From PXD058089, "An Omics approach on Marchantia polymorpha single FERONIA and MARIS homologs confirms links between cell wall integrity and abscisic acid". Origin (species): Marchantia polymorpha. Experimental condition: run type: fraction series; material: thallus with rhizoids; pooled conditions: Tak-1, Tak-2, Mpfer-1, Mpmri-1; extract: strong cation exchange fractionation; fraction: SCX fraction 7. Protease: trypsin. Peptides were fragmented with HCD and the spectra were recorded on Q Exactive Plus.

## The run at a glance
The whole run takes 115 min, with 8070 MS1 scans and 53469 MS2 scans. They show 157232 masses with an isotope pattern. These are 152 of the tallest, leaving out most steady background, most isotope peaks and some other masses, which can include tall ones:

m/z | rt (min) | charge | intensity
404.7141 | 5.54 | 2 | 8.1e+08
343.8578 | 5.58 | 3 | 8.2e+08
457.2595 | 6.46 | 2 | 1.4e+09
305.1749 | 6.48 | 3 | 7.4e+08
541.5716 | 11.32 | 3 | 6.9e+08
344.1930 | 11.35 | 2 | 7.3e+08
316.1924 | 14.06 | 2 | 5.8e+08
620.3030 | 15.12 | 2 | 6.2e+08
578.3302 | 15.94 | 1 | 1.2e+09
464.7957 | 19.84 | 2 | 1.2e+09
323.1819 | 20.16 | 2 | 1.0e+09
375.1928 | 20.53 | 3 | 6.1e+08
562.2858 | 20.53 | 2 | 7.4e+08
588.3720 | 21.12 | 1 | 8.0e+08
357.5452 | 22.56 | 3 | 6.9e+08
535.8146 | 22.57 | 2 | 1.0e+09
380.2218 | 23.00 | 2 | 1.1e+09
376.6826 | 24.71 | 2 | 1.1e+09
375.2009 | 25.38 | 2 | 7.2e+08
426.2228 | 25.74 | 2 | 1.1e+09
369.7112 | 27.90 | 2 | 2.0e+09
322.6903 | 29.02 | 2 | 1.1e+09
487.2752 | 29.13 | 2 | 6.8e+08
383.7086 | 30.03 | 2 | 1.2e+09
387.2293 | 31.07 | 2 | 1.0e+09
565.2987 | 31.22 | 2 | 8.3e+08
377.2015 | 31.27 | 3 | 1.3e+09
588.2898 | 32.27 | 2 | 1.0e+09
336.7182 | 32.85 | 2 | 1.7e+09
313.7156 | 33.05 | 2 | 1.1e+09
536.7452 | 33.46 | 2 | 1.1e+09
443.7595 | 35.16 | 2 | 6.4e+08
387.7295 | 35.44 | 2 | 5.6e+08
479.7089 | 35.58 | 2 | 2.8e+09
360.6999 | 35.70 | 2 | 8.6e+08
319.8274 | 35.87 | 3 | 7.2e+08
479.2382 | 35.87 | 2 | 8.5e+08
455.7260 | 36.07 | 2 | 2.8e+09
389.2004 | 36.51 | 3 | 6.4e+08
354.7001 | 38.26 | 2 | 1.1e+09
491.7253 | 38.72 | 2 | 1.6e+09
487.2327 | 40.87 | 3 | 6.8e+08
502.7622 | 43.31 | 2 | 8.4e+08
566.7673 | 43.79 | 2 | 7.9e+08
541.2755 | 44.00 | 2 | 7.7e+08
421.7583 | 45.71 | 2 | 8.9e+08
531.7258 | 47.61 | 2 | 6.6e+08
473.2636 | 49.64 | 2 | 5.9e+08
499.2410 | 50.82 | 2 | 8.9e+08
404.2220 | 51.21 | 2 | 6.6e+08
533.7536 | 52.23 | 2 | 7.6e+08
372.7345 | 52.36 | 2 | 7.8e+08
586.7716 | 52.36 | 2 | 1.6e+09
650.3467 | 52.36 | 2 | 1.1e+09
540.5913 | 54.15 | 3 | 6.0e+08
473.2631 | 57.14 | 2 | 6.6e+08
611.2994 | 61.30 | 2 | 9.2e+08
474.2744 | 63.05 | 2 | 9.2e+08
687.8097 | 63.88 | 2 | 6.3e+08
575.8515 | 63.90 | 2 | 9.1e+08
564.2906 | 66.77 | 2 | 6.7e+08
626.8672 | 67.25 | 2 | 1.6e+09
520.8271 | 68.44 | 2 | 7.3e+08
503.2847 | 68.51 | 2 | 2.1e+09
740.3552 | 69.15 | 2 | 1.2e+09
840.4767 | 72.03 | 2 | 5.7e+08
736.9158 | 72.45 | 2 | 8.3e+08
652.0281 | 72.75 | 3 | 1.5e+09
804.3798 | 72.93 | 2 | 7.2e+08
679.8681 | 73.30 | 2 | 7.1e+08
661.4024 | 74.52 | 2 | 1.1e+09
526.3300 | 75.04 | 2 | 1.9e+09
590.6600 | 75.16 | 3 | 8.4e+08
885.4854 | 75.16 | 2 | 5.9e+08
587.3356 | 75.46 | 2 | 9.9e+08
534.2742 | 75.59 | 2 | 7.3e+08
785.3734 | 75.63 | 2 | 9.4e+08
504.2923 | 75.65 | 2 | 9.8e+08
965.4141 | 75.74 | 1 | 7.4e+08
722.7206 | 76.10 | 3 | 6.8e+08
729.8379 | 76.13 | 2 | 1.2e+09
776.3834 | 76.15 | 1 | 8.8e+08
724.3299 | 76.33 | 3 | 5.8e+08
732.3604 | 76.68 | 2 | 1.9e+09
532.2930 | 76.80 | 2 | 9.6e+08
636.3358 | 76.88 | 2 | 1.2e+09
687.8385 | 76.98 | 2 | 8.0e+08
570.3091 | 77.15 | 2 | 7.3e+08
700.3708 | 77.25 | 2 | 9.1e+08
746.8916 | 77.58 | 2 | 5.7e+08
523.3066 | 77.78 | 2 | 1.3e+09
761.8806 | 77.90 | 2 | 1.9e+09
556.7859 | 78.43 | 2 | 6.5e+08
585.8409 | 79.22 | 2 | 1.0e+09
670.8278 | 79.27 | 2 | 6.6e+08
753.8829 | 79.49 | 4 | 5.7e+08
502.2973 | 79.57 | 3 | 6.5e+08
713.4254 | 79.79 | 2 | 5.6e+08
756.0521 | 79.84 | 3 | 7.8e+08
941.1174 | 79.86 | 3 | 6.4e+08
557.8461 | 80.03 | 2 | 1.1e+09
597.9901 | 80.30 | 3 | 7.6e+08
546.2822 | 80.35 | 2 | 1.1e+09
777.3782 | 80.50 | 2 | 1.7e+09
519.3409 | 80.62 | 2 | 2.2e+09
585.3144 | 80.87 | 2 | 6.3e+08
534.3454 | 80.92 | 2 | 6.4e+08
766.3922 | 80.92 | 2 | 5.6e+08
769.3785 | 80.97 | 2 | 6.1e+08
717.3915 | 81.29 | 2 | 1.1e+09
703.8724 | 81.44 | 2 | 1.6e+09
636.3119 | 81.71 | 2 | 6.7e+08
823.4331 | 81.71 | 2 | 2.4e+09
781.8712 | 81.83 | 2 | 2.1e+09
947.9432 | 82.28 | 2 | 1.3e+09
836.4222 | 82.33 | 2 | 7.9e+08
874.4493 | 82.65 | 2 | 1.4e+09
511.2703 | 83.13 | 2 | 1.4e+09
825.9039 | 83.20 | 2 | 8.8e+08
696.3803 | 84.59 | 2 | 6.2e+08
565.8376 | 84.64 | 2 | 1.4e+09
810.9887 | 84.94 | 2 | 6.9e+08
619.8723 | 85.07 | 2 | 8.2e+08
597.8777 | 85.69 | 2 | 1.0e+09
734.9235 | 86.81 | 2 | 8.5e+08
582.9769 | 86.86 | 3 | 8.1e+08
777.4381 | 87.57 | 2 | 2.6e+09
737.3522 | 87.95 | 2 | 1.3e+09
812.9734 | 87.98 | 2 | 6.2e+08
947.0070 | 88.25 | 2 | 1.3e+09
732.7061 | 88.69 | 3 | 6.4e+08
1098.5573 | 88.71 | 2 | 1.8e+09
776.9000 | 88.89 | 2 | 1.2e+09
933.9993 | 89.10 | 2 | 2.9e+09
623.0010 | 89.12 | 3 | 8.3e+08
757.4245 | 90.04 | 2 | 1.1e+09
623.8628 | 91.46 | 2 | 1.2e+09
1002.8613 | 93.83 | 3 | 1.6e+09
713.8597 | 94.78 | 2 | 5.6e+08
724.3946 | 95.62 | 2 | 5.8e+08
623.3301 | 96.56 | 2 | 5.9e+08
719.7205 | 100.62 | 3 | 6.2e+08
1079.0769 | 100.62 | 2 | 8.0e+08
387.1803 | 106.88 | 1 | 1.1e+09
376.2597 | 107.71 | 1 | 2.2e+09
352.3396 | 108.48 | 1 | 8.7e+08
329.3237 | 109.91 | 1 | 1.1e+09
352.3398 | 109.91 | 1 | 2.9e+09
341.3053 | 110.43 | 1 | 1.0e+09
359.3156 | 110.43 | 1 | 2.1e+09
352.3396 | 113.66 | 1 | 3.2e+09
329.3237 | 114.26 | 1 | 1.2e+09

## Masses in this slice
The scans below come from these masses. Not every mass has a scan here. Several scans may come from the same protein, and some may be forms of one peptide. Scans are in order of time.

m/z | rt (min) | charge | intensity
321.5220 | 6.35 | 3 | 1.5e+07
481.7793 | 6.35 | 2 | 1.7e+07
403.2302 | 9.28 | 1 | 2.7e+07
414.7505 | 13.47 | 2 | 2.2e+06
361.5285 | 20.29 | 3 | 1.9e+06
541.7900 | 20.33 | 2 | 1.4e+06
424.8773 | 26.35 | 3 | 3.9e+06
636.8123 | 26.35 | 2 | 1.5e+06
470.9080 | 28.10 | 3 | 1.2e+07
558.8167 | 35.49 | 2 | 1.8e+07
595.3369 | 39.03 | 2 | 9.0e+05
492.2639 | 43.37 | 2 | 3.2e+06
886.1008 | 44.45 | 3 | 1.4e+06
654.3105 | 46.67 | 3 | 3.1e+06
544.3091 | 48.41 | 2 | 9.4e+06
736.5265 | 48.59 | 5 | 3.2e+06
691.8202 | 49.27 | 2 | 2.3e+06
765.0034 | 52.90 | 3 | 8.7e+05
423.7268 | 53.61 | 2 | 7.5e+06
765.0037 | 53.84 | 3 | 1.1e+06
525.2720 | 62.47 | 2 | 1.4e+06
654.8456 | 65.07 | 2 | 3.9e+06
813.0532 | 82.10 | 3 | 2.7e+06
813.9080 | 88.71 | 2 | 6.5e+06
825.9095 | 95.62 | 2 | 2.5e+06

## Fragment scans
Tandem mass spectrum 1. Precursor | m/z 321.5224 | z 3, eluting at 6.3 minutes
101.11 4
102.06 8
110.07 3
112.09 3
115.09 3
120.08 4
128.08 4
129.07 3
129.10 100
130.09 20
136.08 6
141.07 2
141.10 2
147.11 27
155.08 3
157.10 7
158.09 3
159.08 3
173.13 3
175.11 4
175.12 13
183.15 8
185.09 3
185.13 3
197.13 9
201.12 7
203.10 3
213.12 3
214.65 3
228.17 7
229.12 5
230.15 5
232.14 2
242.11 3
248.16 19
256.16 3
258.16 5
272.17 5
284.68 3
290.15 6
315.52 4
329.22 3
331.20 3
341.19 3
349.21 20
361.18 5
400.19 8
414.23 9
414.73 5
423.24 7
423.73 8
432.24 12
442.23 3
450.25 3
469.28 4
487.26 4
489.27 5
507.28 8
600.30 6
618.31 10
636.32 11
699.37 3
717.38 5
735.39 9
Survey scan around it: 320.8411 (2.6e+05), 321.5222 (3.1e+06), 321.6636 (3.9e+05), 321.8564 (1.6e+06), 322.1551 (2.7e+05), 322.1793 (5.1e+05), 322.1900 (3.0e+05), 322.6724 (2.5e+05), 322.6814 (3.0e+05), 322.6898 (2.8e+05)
Fragment ions: [(147.11, "y1"), (248.16, "y2"), (349.21, "y3"), (175.11, "y3^2"), (450.25, "y4"), (507.28, "y5"), (636.32, "y6"), (735.39, "y7"), (432.24, "y8^2"), (228.17, "b2"), (129.10, "y1-18"), (130.09, "y1-17"), (230.15, "y2-18"), (331.20, "y3-18"), (489.27, "y5-18"), (618.31, "y6-18"), (717.38, "y7-18"), (423.24, "y8-18^2"), (423.73, "y8-17^2"), (315.52, "parent-18^3"), (414.23, "KVEG internal"), (101.11, "immonium K"), (102.06, "immonium E")]
Proposed peptide: VKVEGTTTK
Posterior probability: 99%
Protein: ER membrane protein complex subunit 7 beta-sandwich domain-containing protein (Mp_7g10850, A0AAF6BY86)

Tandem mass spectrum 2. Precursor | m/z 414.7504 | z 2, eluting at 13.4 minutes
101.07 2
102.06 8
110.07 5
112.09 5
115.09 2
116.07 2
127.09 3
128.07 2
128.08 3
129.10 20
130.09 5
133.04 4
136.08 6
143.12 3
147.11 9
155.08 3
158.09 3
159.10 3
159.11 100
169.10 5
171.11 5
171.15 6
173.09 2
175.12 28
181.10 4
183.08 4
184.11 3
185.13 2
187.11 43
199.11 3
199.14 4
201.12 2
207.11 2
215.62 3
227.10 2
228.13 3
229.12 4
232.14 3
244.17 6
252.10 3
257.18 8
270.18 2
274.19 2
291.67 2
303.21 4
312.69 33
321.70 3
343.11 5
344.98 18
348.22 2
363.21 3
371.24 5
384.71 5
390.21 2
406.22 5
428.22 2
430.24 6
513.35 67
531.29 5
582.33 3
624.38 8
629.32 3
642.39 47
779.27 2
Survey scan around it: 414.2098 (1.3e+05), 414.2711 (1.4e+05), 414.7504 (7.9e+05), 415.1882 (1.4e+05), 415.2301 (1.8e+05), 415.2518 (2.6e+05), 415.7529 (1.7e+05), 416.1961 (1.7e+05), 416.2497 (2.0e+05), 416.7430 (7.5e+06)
Fragment ions: [(175.12, "y1"), (303.21, "y2"), (513.35, "y4"), (257.18, "y4^2"), (642.39, "y5"), (321.70, "y5^2"), (371.24, "y6^2"), (187.11, "b2"), (158.09, "y1-17"), (624.38, "y5-18"), (312.69, "y5-18^2"), (169.10, "b2-18"), (159.11, "a2"), (199.11, "EP-28 internal"), (201.12, "VE-28 internal"), (227.10, "EP internal"), (229.12, "VE internal"), (102.06, "immonium E"), (112.09, "immonium R-17")]
Proposed peptide: SVEPLKR
Posterior probability: 90%
Protein: VOC domain-containing protein (Mp_4g13990, A0AAF6B9P9)

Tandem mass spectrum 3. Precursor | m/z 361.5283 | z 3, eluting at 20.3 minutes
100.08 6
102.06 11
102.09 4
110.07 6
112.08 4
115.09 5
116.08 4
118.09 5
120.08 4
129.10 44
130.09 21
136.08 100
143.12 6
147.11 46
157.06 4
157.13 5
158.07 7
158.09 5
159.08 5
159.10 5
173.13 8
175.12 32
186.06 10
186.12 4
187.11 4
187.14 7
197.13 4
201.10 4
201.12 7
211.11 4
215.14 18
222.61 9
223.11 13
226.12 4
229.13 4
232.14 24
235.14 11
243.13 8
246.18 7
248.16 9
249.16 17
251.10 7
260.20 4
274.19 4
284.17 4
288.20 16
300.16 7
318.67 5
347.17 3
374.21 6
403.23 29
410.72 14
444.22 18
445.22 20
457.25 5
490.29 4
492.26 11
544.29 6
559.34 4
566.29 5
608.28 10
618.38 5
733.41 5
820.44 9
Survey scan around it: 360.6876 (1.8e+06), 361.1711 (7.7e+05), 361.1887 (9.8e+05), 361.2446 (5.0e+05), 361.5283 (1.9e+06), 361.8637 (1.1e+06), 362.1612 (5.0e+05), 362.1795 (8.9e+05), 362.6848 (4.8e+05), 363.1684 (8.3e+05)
Fragment ions: [(147.11, "y1"), (248.16, "y2"), (490.29, "y4"), (618.38, "y5"), (733.41, "y6"), (820.44, "y7"), (410.72, "y7^2"), (492.26, "y8^2"), (129.10, "y1-18"), (130.09, "y1-17"), (235.14, "a2"), (102.06, "immonium E"), (136.08, "immonium Y")]
Proposed peptide: VYSDKELTK
Posterior probability: 99%
Protein: TOG domain-containing protein (Mp_4g01070, A0AAF6B522)

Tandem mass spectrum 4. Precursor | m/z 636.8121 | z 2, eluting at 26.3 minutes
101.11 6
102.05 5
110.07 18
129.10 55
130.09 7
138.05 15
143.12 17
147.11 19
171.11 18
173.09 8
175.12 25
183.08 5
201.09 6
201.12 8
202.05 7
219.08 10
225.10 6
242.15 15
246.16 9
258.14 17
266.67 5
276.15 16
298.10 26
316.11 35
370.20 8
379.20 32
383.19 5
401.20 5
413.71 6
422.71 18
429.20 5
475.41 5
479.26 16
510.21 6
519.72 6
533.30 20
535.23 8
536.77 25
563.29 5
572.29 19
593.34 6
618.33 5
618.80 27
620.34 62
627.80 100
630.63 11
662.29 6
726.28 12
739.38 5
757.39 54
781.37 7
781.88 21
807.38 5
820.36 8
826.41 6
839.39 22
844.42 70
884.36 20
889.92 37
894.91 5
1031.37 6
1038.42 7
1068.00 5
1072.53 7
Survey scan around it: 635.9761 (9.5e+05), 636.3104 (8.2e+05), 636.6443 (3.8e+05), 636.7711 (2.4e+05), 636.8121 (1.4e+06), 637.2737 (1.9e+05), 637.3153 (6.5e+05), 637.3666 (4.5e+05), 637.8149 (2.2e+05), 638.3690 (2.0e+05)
Fragment ions: [(175.12, "y1"), (246.16, "y2"), (533.30, "y5"), (620.34, "y6"), (757.39, "y7"), (379.20, "y7^2"), (844.42, "y8"), (422.71, "y8^2"), (479.26, "y9^2"), (1072.53, "y10"), (536.77, "y10^2"), (572.29, "y11^2"), (201.09, "b2"), (316.11, "b3"), (429.20, "b4"), (739.38, "y7-18"), (370.20, "y7-18^2"), (826.41, "y8-18"), (413.71, "y8-18^2"), (563.29, "y11-18^2"), (183.08, "b2-18"), (298.10, "b3-18"), (102.05, "a1"), (173.09, "a2"), (401.20, "a4"), (627.80, "parent-18^2"), (201.12, "LS internal"), (225.10, "SH internal"), (110.07, "immonium H")]
Proposed peptide: EADLSHSSSIAR
Posterior probability: 99%
Protein: TOG domain-containing protein (Mp_4g01070, A0AAF6B522)

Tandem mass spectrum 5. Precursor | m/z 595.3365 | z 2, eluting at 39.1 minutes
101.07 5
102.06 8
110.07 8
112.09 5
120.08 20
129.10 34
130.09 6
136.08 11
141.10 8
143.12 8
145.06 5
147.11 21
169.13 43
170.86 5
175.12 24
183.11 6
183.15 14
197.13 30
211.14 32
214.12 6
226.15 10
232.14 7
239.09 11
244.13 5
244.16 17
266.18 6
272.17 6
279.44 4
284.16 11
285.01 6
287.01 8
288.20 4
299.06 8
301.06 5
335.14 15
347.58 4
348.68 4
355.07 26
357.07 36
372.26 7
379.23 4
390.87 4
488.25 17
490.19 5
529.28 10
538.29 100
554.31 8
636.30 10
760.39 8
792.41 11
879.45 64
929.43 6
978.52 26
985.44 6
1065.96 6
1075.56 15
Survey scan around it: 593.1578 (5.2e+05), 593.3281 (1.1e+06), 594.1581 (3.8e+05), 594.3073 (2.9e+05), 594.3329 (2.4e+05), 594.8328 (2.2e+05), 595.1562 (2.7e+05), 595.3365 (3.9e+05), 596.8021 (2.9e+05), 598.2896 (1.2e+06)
Fragment ions: [(147.11, "y1"), (244.16, "y2"), (372.26, "y3"), (792.41, "y7"), (879.45, "y8"), (978.52, "y9"), (1075.56, "y10"), (538.29, "y10^2"), (211.14, "b2"), (129.10, "y1-18"), (130.09, "y1-17"), (226.15, "y2-18"), (529.28, "y10-18^2"), (379.23, "b4-18"), (183.15, "a2"), (145.06, "SG internal"), (169.13, "PV-28 internal"), (197.13, "PV internal"), (244.13, "DK internal"), (284.16, "PVS internal"), (120.08, "immonium F")]
Proposed peptide: IPVSGTFDKPK isolated at M+1
Posterior probability: 99%
Protein: Uncharacterized protein (AXG93_2490s1220, A0A176W788)

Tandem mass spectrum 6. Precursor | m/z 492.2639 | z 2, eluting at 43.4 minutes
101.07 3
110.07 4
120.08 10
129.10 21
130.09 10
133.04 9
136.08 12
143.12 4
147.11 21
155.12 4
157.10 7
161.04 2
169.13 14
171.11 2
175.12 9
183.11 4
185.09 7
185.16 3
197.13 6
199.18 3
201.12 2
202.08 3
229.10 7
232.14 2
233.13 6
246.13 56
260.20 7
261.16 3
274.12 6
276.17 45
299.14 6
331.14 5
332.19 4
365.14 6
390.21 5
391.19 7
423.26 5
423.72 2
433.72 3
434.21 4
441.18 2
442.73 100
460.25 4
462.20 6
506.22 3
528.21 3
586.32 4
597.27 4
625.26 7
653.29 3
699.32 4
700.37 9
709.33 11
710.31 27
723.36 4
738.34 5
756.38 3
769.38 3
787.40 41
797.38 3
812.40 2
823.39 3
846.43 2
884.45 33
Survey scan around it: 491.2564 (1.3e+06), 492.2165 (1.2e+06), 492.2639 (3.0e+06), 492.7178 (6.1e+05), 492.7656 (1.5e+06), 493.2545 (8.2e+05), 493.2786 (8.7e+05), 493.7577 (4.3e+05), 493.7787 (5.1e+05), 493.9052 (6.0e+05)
Fragment ions: [(147.11, "y1"), (260.20, "y2"), (423.26, "y3"), (586.32, "y4"), (700.37, "y5"), (787.40, "y6"), (884.45, "y7"), (442.73, "y7^2"), (197.13, "b2"), (129.10, "y1-18"), (130.09, "y1-17"), (769.38, "y6-18"), (433.72, "y7-18^2"), (169.13, "a2"), (157.10, "PS-28 internal"), (185.09, "PS internal"), (202.08, "SN internal"), (299.14, "PSN internal"), (365.14, "SNY internal"), (441.18, "NYY internal"), (462.20, "PSNY internal"), (528.21, "SNYY internal"), (625.26, "PSNYY internal"), (738.34, "PSNYYL internal"), (136.08, "immonium Y")]
Proposed peptide: VPSNYYLK
Posterior probability: 99%
Protein: Uncharacterized protein (AXG93_2490s1220, A0A176W788)

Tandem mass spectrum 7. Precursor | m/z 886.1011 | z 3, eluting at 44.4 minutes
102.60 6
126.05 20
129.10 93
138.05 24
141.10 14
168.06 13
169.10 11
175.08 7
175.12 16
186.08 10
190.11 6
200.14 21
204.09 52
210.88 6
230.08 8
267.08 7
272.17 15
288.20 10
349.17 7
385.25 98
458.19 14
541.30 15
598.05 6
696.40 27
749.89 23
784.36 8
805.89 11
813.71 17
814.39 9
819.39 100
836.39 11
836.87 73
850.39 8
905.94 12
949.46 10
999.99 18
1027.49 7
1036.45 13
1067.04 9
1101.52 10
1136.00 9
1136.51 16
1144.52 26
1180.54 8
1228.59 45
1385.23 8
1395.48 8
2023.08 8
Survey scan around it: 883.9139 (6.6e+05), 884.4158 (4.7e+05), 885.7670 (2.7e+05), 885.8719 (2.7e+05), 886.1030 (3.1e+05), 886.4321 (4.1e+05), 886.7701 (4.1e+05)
Fragment ions: [(175.12, "y1"), (288.20, "y2"), (385.25, "y3"), (696.40, "y6"), (541.30, "y10^2"), (805.89, "y15^2"), (905.94, "y17^2"), (949.46, "y18^2"), (999.99, "y19^2"), (1144.52, "y22^2"), (1228.59, "y24^2"), (819.39, "y24^3"), (200.14, "b2"), (1136.00, "b23^2"), (1027.49, "b11-18"), (458.19, "PASSD internal"), (1136.51, "b23^2 M+1")]
Proposed peptide: AKPASSDTSSLNGENDAGEKPVDPIR isolated at M+1
Posterior probability: 90%
Protein: TOG domain-containing protein (Mp_4g01070, A0AAF6B522)

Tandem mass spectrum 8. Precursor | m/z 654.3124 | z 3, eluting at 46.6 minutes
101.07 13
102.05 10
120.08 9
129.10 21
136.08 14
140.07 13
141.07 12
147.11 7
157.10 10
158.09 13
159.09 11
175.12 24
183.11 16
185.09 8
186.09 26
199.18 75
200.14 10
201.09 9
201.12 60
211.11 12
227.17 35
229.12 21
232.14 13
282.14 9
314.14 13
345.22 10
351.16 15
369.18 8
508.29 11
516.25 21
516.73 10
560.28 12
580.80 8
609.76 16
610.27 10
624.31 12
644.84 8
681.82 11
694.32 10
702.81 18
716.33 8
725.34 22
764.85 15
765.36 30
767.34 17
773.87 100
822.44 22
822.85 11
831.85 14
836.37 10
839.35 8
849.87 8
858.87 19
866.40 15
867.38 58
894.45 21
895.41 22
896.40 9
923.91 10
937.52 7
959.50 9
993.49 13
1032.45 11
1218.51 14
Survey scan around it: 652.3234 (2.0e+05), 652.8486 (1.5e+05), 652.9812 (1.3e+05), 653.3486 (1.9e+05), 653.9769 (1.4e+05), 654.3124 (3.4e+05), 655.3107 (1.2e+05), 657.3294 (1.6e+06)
Fragment ions: [(175.12, "y1"), (232.14, "y2"), (345.22, "y3"), (508.29, "y4"), (822.44, "y7"), (959.50, "y8"), (580.80, "y10^2"), (624.31, "y11^2"), (681.82, "y12^2"), (725.34, "y13^2"), (773.87, "y14^2"), (866.40, "y16^2"), (229.12, "b2"), (158.09, "y1-17"), (716.33, "y13-18^2"), (764.85, "y14-18^2"), (765.36, "y14-17^2"), (211.11, "b2-18"), (282.14, "b3-18"), (102.05, "a1"), (201.12, "a2"), (157.10, "PS-28 internal"), (185.09, "PS internal"), (186.09, "AN internal"), (136.08, "immonium Y")]
Proposed peptide: EVANPSDSNSHSNLYLGR isolated at M+1
Posterior probability: 99%
Protein: TOG domain-containing protein (Mp_4g01070, A0AAF6B522)

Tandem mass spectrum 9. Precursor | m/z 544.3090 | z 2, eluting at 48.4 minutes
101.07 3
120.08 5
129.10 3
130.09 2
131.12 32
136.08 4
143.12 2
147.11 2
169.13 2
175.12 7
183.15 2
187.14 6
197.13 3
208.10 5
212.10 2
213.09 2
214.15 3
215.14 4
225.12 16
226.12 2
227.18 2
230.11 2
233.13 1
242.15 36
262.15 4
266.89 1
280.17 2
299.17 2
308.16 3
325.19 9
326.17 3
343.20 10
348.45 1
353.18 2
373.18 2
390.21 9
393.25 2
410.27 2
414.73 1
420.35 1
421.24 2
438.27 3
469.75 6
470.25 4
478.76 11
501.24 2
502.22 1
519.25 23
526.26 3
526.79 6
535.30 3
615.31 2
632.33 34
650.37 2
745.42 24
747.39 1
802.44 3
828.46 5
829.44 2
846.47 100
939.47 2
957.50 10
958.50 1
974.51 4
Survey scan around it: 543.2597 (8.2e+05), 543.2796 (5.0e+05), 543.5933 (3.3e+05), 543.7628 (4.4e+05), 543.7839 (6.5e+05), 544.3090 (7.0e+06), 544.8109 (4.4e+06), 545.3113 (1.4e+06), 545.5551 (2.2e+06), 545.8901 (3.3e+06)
Fragment ions: [(175.12, "y1"), (262.15, "y2"), (390.21, "y3"), (519.25, "y4"), (632.33, "y5"), (745.42, "y6"), (846.47, "y7"), (242.15, "b2"), (343.20, "b3"), (373.18, "y3-17"), (501.24, "y4-18"), (502.22, "y4-17"), (615.31, "y5-17"), (308.16, "y5-17^2"), (828.46, "y7-18"), (829.44, "y7-17"), (414.73, "y7-18^2"), (957.50, "y8-17"), (478.76, "y8-18^2"), (225.12, "b2-17"), (325.19, "b3-18"), (326.17, "b3-17"), (438.27, "b4-18"), (214.15, "a2"), (535.30, "parent-18^2"), (187.14, "TL-28 internal"), (197.13, "TL-18 internal"), (212.10, "QT-18 internal"), (215.14, "TL internal"), (227.18, "LL internal"), (230.11, "QT internal"), (101.07, "immonium Q")]
Proposed peptide: LQTLLEQSR
Posterior probability: 99%
Protein: TOG domain-containing protein (Mp_4g01070, A0AAF6B522)

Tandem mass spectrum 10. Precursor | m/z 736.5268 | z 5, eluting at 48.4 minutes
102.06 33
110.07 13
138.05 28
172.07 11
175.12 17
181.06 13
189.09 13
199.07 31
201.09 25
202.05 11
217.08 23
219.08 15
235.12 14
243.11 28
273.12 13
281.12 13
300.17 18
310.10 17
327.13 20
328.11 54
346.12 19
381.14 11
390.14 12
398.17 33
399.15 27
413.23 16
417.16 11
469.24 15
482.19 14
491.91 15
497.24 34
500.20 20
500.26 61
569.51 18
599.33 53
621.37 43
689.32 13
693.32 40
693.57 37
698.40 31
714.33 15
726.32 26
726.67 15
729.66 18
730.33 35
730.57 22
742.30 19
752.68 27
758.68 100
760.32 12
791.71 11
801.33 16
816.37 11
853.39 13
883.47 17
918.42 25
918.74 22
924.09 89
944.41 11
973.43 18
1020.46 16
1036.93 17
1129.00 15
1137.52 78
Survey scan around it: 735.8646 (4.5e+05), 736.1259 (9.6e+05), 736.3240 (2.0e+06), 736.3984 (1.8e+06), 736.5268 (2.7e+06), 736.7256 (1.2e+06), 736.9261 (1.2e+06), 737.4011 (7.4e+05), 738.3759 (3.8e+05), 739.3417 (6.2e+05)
Fragment ions: no assignments
Proposed peptide: none found

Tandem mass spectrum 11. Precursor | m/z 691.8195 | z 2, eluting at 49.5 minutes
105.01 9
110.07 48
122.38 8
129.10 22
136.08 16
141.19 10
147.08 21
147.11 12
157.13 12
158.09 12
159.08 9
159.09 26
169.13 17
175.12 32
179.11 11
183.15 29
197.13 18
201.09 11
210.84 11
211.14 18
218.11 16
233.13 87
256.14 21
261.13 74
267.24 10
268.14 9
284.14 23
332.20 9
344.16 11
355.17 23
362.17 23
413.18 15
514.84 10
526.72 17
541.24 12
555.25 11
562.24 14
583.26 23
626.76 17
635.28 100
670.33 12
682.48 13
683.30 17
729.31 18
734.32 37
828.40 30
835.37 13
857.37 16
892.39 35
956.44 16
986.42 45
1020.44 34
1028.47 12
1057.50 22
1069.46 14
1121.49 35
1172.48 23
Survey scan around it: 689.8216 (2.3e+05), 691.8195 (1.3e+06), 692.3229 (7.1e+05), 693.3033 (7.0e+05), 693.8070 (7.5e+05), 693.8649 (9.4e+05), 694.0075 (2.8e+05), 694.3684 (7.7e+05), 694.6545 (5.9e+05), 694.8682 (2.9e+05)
Fragment ions: [(147.08, "y1"), (218.11, "y2"), (355.17, "y3"), (555.25, "y5"), (729.31, "y7"), (857.37, "y8"), (986.42, "y9"), (1172.48, "y10"), (635.28, "y11^2"), (211.14, "b2"), (828.40, "b7"), (1028.47, "b9"), (583.26, "b10^2"), (201.09, "y2-17"), (626.76, "y11-17^2"), (183.15, "a2"), (683.30, "parent-17^2"), (413.18, "PWE internal"), (541.24, "PWEQ internal"), (110.07, "immonium H"), (159.09, "immonium W")]
Proposed peptide: LPWEQSSAEHAQ
Posterior probability: 99%
Protein: Uncharacterized protein (AXG93_2490s1220, A0A176W788)
Looks chimeric with: M[+15.9949]LTQGTPM[+15.9949]WER, charge 2, m/z 691.31; its peaks: y1 175.12, b2 261.13, b3 362.17, y5 734.32, y6 835.37, b8 892.39, y9 1121.49

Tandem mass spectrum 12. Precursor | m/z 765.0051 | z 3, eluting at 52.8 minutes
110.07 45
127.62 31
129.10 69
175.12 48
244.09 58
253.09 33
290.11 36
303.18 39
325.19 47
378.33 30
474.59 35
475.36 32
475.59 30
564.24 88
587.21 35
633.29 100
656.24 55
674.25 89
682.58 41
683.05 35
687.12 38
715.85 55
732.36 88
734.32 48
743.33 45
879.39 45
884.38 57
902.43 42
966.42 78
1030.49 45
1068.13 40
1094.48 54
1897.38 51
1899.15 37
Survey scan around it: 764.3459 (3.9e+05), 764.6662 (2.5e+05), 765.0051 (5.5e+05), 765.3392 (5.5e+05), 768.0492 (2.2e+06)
Fragment ions: [(175.12, "y1"), (303.18, "y2"), (633.29, "y5"), (732.36, "y6"), (879.39, "y7"), (966.42, "y8"), (1094.48, "y9"), (253.09, "b2"), (587.21, "b5"), (674.25, "b6"), (884.38, "b8"), (564.24, "b10^2"), (902.43, "y8-64"), (656.24, "b6-18"), (743.33, "parent-64^3"), (244.09, "NE internal"), (325.19, "PLN internal"), (110.07, "immonium H")]
Proposed peptide: HDYGNSPLNEAQSM[+15.9949]VNSEQR isolated at M+1
Posterior probability: 99%
Protein: TOG domain-containing protein (Mp_4g01070, A0AAF6B522)

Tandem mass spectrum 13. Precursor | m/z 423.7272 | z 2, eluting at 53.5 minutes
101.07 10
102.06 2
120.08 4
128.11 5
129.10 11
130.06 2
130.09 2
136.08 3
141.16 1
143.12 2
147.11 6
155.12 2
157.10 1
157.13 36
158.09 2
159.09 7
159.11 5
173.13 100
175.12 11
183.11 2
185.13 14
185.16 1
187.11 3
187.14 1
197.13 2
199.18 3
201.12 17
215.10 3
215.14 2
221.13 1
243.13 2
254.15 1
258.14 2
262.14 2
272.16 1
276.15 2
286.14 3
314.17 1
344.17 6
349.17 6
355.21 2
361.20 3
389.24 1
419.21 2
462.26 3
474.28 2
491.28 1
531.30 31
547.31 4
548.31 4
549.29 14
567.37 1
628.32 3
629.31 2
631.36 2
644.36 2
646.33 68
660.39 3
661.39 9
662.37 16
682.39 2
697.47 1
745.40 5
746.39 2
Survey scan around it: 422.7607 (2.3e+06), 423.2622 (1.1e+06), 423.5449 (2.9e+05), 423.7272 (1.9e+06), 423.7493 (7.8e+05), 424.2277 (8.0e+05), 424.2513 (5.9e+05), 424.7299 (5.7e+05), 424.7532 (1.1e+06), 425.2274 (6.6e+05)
Fragment ions: [(175.12, "y1"), (361.20, "y2"), (474.28, "y3"), (531.30, "y4"), (646.33, "y5"), (745.40, "y6"), (201.12, "b2"), (158.09, "y1-17"), (628.32, "y5-18"), (629.31, "y5-17"), (183.11, "b2-18"), (173.13, "a2"), (187.11, "VD-28 internal"), (215.10, "VD internal"), (286.14, "DGL internal"), (159.09, "immonium W")]
Proposed peptide: TVDGLWR
Posterior probability: 99%
Protein: GUN4-like domain-containing protein (Mp_6g06740, A0AAF6BP93)

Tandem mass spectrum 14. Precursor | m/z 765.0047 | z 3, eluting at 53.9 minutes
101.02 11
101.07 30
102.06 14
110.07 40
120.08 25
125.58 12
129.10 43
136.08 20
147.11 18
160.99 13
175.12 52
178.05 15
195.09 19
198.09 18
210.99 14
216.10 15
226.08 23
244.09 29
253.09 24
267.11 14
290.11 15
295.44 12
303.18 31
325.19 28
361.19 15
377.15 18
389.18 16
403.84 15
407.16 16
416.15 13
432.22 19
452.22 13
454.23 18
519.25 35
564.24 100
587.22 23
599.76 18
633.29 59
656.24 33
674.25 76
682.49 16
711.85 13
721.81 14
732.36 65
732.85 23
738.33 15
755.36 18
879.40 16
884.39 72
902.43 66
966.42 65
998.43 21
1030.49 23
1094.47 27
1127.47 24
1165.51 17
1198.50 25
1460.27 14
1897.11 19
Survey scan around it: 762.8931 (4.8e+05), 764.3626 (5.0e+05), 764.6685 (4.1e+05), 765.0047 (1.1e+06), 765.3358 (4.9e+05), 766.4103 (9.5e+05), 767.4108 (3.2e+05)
Fragment ions: [(175.12, "y1"), (303.18, "y2"), (432.22, "y3"), (519.25, "y4"), (633.29, "y5"), (732.36, "y6"), (879.40, "y7"), (966.42, "y8"), (1094.47, "y9"), (1165.51, "y10"), (253.09, "b2"), (416.15, "b3"), (587.22, "b5"), (674.25, "b6"), (884.39, "b8"), (998.43, "b9"), (1127.47, "b10"), (564.24, "b10^2"), (1198.50, "b11"), (599.76, "b11^2"), (902.43, "y8-64"), (1030.49, "y9-64"), (656.24, "b6-18"), (377.15, "b7-18^2"), (198.09, "QS-18 internal"), (216.10, "QS internal"), (226.08, "NE-18 internal"), (244.09, "NE internal"), (325.19, "PLN internal"), (454.23, "PLNE internal"), (101.07, "immonium Q"), (102.06, "immonium E"), (110.07, "immonium H"), (136.08, "immonium Y")]
Proposed peptide: HDYGNSPLNEAQSM[+15.9949]VNSEQR isolated at M+1
Posterior probability: 99%
Protein: TOG domain-containing protein (Mp_4g01070, A0AAF6B522)

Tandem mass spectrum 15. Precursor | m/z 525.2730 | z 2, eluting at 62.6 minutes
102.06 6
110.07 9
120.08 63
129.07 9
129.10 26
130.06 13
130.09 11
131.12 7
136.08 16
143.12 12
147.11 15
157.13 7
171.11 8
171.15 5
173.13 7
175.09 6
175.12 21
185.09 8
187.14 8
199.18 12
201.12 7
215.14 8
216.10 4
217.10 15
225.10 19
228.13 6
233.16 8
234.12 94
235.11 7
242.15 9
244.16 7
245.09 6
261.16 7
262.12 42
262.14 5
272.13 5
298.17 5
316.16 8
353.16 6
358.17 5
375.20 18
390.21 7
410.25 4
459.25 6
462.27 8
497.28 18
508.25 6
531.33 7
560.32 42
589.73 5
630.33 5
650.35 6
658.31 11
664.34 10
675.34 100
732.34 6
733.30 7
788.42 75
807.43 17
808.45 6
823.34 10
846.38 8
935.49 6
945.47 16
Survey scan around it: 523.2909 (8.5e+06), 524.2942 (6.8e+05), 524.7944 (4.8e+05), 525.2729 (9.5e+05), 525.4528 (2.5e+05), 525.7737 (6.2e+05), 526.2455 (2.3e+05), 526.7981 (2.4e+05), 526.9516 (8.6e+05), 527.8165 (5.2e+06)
Fragment ions: no assignments
Proposed peptide: no confident match

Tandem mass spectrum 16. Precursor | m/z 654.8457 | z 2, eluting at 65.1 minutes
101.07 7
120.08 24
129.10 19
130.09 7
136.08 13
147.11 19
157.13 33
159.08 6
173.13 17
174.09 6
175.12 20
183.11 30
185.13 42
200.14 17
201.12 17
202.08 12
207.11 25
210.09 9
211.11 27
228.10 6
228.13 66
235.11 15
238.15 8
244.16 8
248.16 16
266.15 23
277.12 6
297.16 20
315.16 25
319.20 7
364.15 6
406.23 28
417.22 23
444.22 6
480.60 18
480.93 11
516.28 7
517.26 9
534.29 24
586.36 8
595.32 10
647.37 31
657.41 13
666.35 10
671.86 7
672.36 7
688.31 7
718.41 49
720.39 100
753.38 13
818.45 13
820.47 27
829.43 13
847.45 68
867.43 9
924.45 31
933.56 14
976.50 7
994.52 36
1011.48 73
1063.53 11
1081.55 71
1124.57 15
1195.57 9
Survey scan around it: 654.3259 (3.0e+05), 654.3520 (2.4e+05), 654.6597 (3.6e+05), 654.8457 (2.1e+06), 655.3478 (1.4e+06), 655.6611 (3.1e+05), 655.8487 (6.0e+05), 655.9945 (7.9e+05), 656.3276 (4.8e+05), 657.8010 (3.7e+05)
Fragment ions: [(175.12, "y1"), (595.32, "y5"), (666.35, "y6"), (753.38, "y7"), (867.43, "y8"), (924.45, "y9"), (1011.48, "y10"), (1124.57, "y11"), (185.13, "b2"), (157.13, "a2"), (120.08, "immonium F")]
Proposed peptide: ALISGNSASSFVR
Posterior probability: 90%
Protein: TOG domain-containing protein (Mp_4g01070, A0AAF6B522)
Looks chimeric with: LNSFEALQSATK, charge 2, m/z 654.84; its peaks: y1 147.11, b2 228.13, y2 248.16, b3 315.16, y3 319.20, y4 406.23, y5 534.29, y6 647.37, y7 718.41, y8 847.45, y9 994.52, y10 1081.55

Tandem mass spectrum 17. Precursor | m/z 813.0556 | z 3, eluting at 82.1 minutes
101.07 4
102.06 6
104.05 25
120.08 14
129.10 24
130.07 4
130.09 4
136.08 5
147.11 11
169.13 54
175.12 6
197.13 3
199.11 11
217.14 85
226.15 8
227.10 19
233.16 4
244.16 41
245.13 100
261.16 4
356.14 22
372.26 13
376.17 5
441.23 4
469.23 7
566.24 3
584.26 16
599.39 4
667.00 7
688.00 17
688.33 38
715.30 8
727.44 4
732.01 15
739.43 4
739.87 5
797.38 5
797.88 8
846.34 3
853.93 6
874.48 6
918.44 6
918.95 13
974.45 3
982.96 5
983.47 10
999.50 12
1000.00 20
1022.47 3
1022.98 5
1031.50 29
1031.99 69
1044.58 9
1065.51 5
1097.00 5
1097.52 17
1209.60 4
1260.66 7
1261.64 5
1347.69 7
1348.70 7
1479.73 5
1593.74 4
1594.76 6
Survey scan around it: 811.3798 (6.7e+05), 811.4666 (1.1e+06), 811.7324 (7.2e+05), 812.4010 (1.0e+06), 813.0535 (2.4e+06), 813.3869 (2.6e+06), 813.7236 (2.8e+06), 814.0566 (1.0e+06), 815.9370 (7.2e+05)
Fragment ions: [(147.11, "y1"), (244.16, "y2"), (372.26, "y3"), (599.39, "y5"), (727.44, "y6"), (874.48, "y7"), (1044.58, "y9"), (1260.66, "y11"), (1347.69, "y12"), (739.87, "y13^2"), (1593.74, "y14"), (797.38, "y14^2"), (853.93, "y15^2"), (918.44, "y16^2"), (982.96, "y17^2"), (1031.50, "y18^2"), (688.00, "y18^3"), (1097.00, "y19^2"), (245.13, "b2"), (376.17, "b3"), (129.10, "y1-18"), (130.09, "y1-17"), (226.15, "y2-18"), (974.45, "y17-17^2"), (1022.47, "y18-18^2"), (1022.98, "y18-17^2"), (584.26, "b5-18"), (217.14, "a2"), (199.11, "PE-28 internal"), (227.10, "PE internal"), (356.14, "PEE internal"), (469.23, "PEEI internal"), (715.30, "PEEIDM internal"), (101.07, "immonium Q"), (102.06, "immonium E"), (104.05, "immonium M"), (688.33, "y18^3 M+1"), (797.88, "y14^2 M+1"), (983.47, "y17^2 M+1"), (1031.99, "y18^2 M+1"), (1348.70, "y12 M+1")]
Proposed peptide: LMMPEEIDMSSEGLM[+15.9949]QNLKPK
Posterior probability: 99%
Protein: GUN4-like domain-containing protein (Mp_6g06740, A0AAF6BP93)

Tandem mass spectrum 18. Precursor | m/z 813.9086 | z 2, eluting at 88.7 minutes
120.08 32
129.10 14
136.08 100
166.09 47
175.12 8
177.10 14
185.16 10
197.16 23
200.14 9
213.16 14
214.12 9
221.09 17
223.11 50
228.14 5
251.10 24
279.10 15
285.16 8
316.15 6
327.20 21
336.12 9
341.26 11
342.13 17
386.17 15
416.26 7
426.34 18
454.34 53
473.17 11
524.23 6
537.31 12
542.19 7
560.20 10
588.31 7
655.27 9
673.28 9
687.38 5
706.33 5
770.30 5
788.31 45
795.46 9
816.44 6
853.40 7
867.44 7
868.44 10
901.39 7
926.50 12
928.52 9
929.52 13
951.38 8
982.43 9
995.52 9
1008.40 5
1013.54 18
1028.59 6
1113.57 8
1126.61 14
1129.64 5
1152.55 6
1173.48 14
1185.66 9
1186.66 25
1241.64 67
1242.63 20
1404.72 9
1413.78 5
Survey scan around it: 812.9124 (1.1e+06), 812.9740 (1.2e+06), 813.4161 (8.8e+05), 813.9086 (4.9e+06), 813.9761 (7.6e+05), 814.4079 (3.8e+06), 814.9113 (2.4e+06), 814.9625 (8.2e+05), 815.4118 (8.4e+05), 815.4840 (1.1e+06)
Fragment ions: [(166.09, "y1"), (223.11, "y2"), (386.17, "y3"), (1173.48, "y10"), (341.26, "b3"), (454.34, "b4"), (795.46, "b7"), (926.50, "b8"), (1013.54, "b9"), (1126.61, "b10"), (1241.64, "b11"), (1404.72, "b12"), (995.52, "b9-18"), (426.34, "a4"), (221.09, "YG internal"), (251.10, "DY-28 internal"), (279.10, "DY internal"), (316.15, "SID internal"), (336.12, "DYG internal"), (342.13, "PED internal"), (473.17, "PEDM internal"), (560.20, "PEDMS internal"), (673.28, "PEDMSI internal"), (120.08, "immonium F"), (136.08, "immonium Y")]
Proposed peptide: KVLLPEDMSIDYGF
Posterior probability: 99%
Protein: GUN4-like domain-containing protein (Mp_6g06740, A0AAF6BP93)
Looks chimeric with: IVNIGTVLQVGDGIAR, charge 2, m/z 812.97; its peaks: y1 175.12, b2 213.16, b3 327.20, y4 416.26, y6 588.31, y7 687.38, y9 928.52, y12 1185.66

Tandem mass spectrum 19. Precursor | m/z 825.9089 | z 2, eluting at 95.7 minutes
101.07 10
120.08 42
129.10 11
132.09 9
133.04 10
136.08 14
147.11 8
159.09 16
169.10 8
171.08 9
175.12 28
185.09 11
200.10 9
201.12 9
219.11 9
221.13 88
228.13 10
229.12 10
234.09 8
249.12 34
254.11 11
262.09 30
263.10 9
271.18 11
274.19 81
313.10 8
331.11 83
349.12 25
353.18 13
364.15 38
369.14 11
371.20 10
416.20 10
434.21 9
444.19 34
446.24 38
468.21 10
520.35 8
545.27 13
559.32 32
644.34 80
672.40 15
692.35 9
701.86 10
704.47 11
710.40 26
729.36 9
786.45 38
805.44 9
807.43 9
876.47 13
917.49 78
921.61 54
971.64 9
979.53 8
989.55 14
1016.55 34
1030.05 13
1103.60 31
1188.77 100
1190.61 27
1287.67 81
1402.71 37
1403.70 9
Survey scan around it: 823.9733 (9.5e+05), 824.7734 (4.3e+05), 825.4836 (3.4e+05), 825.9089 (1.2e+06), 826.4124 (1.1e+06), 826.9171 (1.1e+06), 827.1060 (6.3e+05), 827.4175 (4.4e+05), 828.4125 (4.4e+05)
Fragment ions: [(175.12, "y1"), (274.19, "y2"), (446.24, "y4"), (559.32, "y5"), (672.40, "y6"), (786.45, "y7"), (917.49, "y8"), (1016.55, "y9"), (1103.60, "y10"), (1190.61, "y11"), (1287.67, "y12"), (644.34, "y12^2"), (701.86, "y13^2"), (249.12, "b2"), (364.15, "b3"), (221.13, "a2"), (185.09, "PS internal"), (228.13, "NL internal"), (263.10, "FD internal"), (120.08, "immonium F")]
Proposed peptide: TFDPSSVMNLIGDVR
Posterior probability: 99%
Protein: ribose-phosphate diphosphokinase (AXG93_3884s1100, A0A176WBV3)

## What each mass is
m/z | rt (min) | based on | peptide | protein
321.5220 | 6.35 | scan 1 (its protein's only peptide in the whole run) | VKVEGTTTK | ER membrane protein complex subunit 7 beta-sandwich domain-containing protein (A0AAF6BY86) (rests on one peptide)
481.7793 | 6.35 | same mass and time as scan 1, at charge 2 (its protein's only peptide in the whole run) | VKVEGTTTK | ER membrane protein complex subunit 7 beta-sandwich domain-containing protein (A0AAF6BY86) (rests on one peptide)
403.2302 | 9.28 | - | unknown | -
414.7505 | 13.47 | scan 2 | SVEPLKR | VOC domain-containing protein (A0AAF6B9P9)
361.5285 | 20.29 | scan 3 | VYSDKELTK | TOG domain-containing protein (A0AAF6B522)
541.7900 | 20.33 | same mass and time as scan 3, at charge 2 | VYSDKELTK | TOG domain-containing protein (A0AAF6B522)
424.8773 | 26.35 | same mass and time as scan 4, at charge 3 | EADLSHSSSIAR | TOG domain-containing protein (A0AAF6B522)
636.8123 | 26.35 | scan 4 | EADLSHSSSIAR | TOG domain-containing protein (A0AAF6B522)
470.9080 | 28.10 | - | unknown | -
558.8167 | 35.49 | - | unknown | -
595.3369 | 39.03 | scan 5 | IPVSGTFDKPK isolated at M+1 | Uncharacterized protein (A0A176W788)
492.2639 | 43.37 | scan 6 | VPSNYYLK | Uncharacterized protein (A0A176W788)
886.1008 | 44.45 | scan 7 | AKPASSDTSSLNGENDAGEKPVDPIR isolated at M+1 | TOG domain-containing protein (A0AAF6B522)
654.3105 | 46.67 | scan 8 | EVANPSDSNSHSNLYLGR isolated at M+1 | TOG domain-containing protein (A0AAF6B522)
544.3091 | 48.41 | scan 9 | LQTLLEQSR | TOG domain-containing protein (A0AAF6B522)
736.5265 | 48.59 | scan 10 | unknown | -
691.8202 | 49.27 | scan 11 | LPWEQSSAEHAQ | Uncharacterized protein (A0A176W788)
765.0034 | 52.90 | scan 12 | HDYGNSPLNEAQSM[+15.9949]VNSEQR isolated at M+1 | TOG domain-containing protein (A0AAF6B522)
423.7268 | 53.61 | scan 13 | TVDGLWR | GUN4-like domain-containing protein (A0AAF6BP93)
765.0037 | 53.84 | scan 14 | HDYGNSPLNEAQSM[+15.9949]VNSEQR isolated at M+1 | TOG domain-containing protein (A0AAF6B522)
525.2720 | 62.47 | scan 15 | unknown | -
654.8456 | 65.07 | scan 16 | ALISGNSASSFVR | TOG domain-containing protein (A0AAF6B522)
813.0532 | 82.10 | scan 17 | LMMPEEIDMSSEGLM[+15.9949]QNLKPK | GUN4-like domain-containing protein (A0AAF6BP93)
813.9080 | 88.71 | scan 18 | KVLLPEDMSIDYGF | GUN4-like domain-containing protein (A0AAF6BP93)
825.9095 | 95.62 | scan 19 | TFDPSSVMNLIGDVR | ribose-phosphate diphosphokinase (A0A176WBV3)

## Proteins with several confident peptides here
- Scans 3, 4, 7, 8, 9, 12, 14 and 16: 7 peptides of TOG domain-containing protein (Mp_4g01070, A0AAF6B522). These scans cover residues 23-31, 265-299, 686-698, 742-753, 1211-1228 and 1267-1286 of its 1564 residues.
- Scans 5, 6 and 11: 3 peptides of Uncharacterized protein (AXG93_2490s1220, A0A176W788). These scans cover residues 578-596 and 641-652 of its 652 residues.
- Scans 13, 17 and 18: 3 peptides of GUN4-like domain-containing protein (Mp_6g06740, A0AAF6BP93). These scans cover residues 118-124, 218-238 and 255-268 of its 268 residues.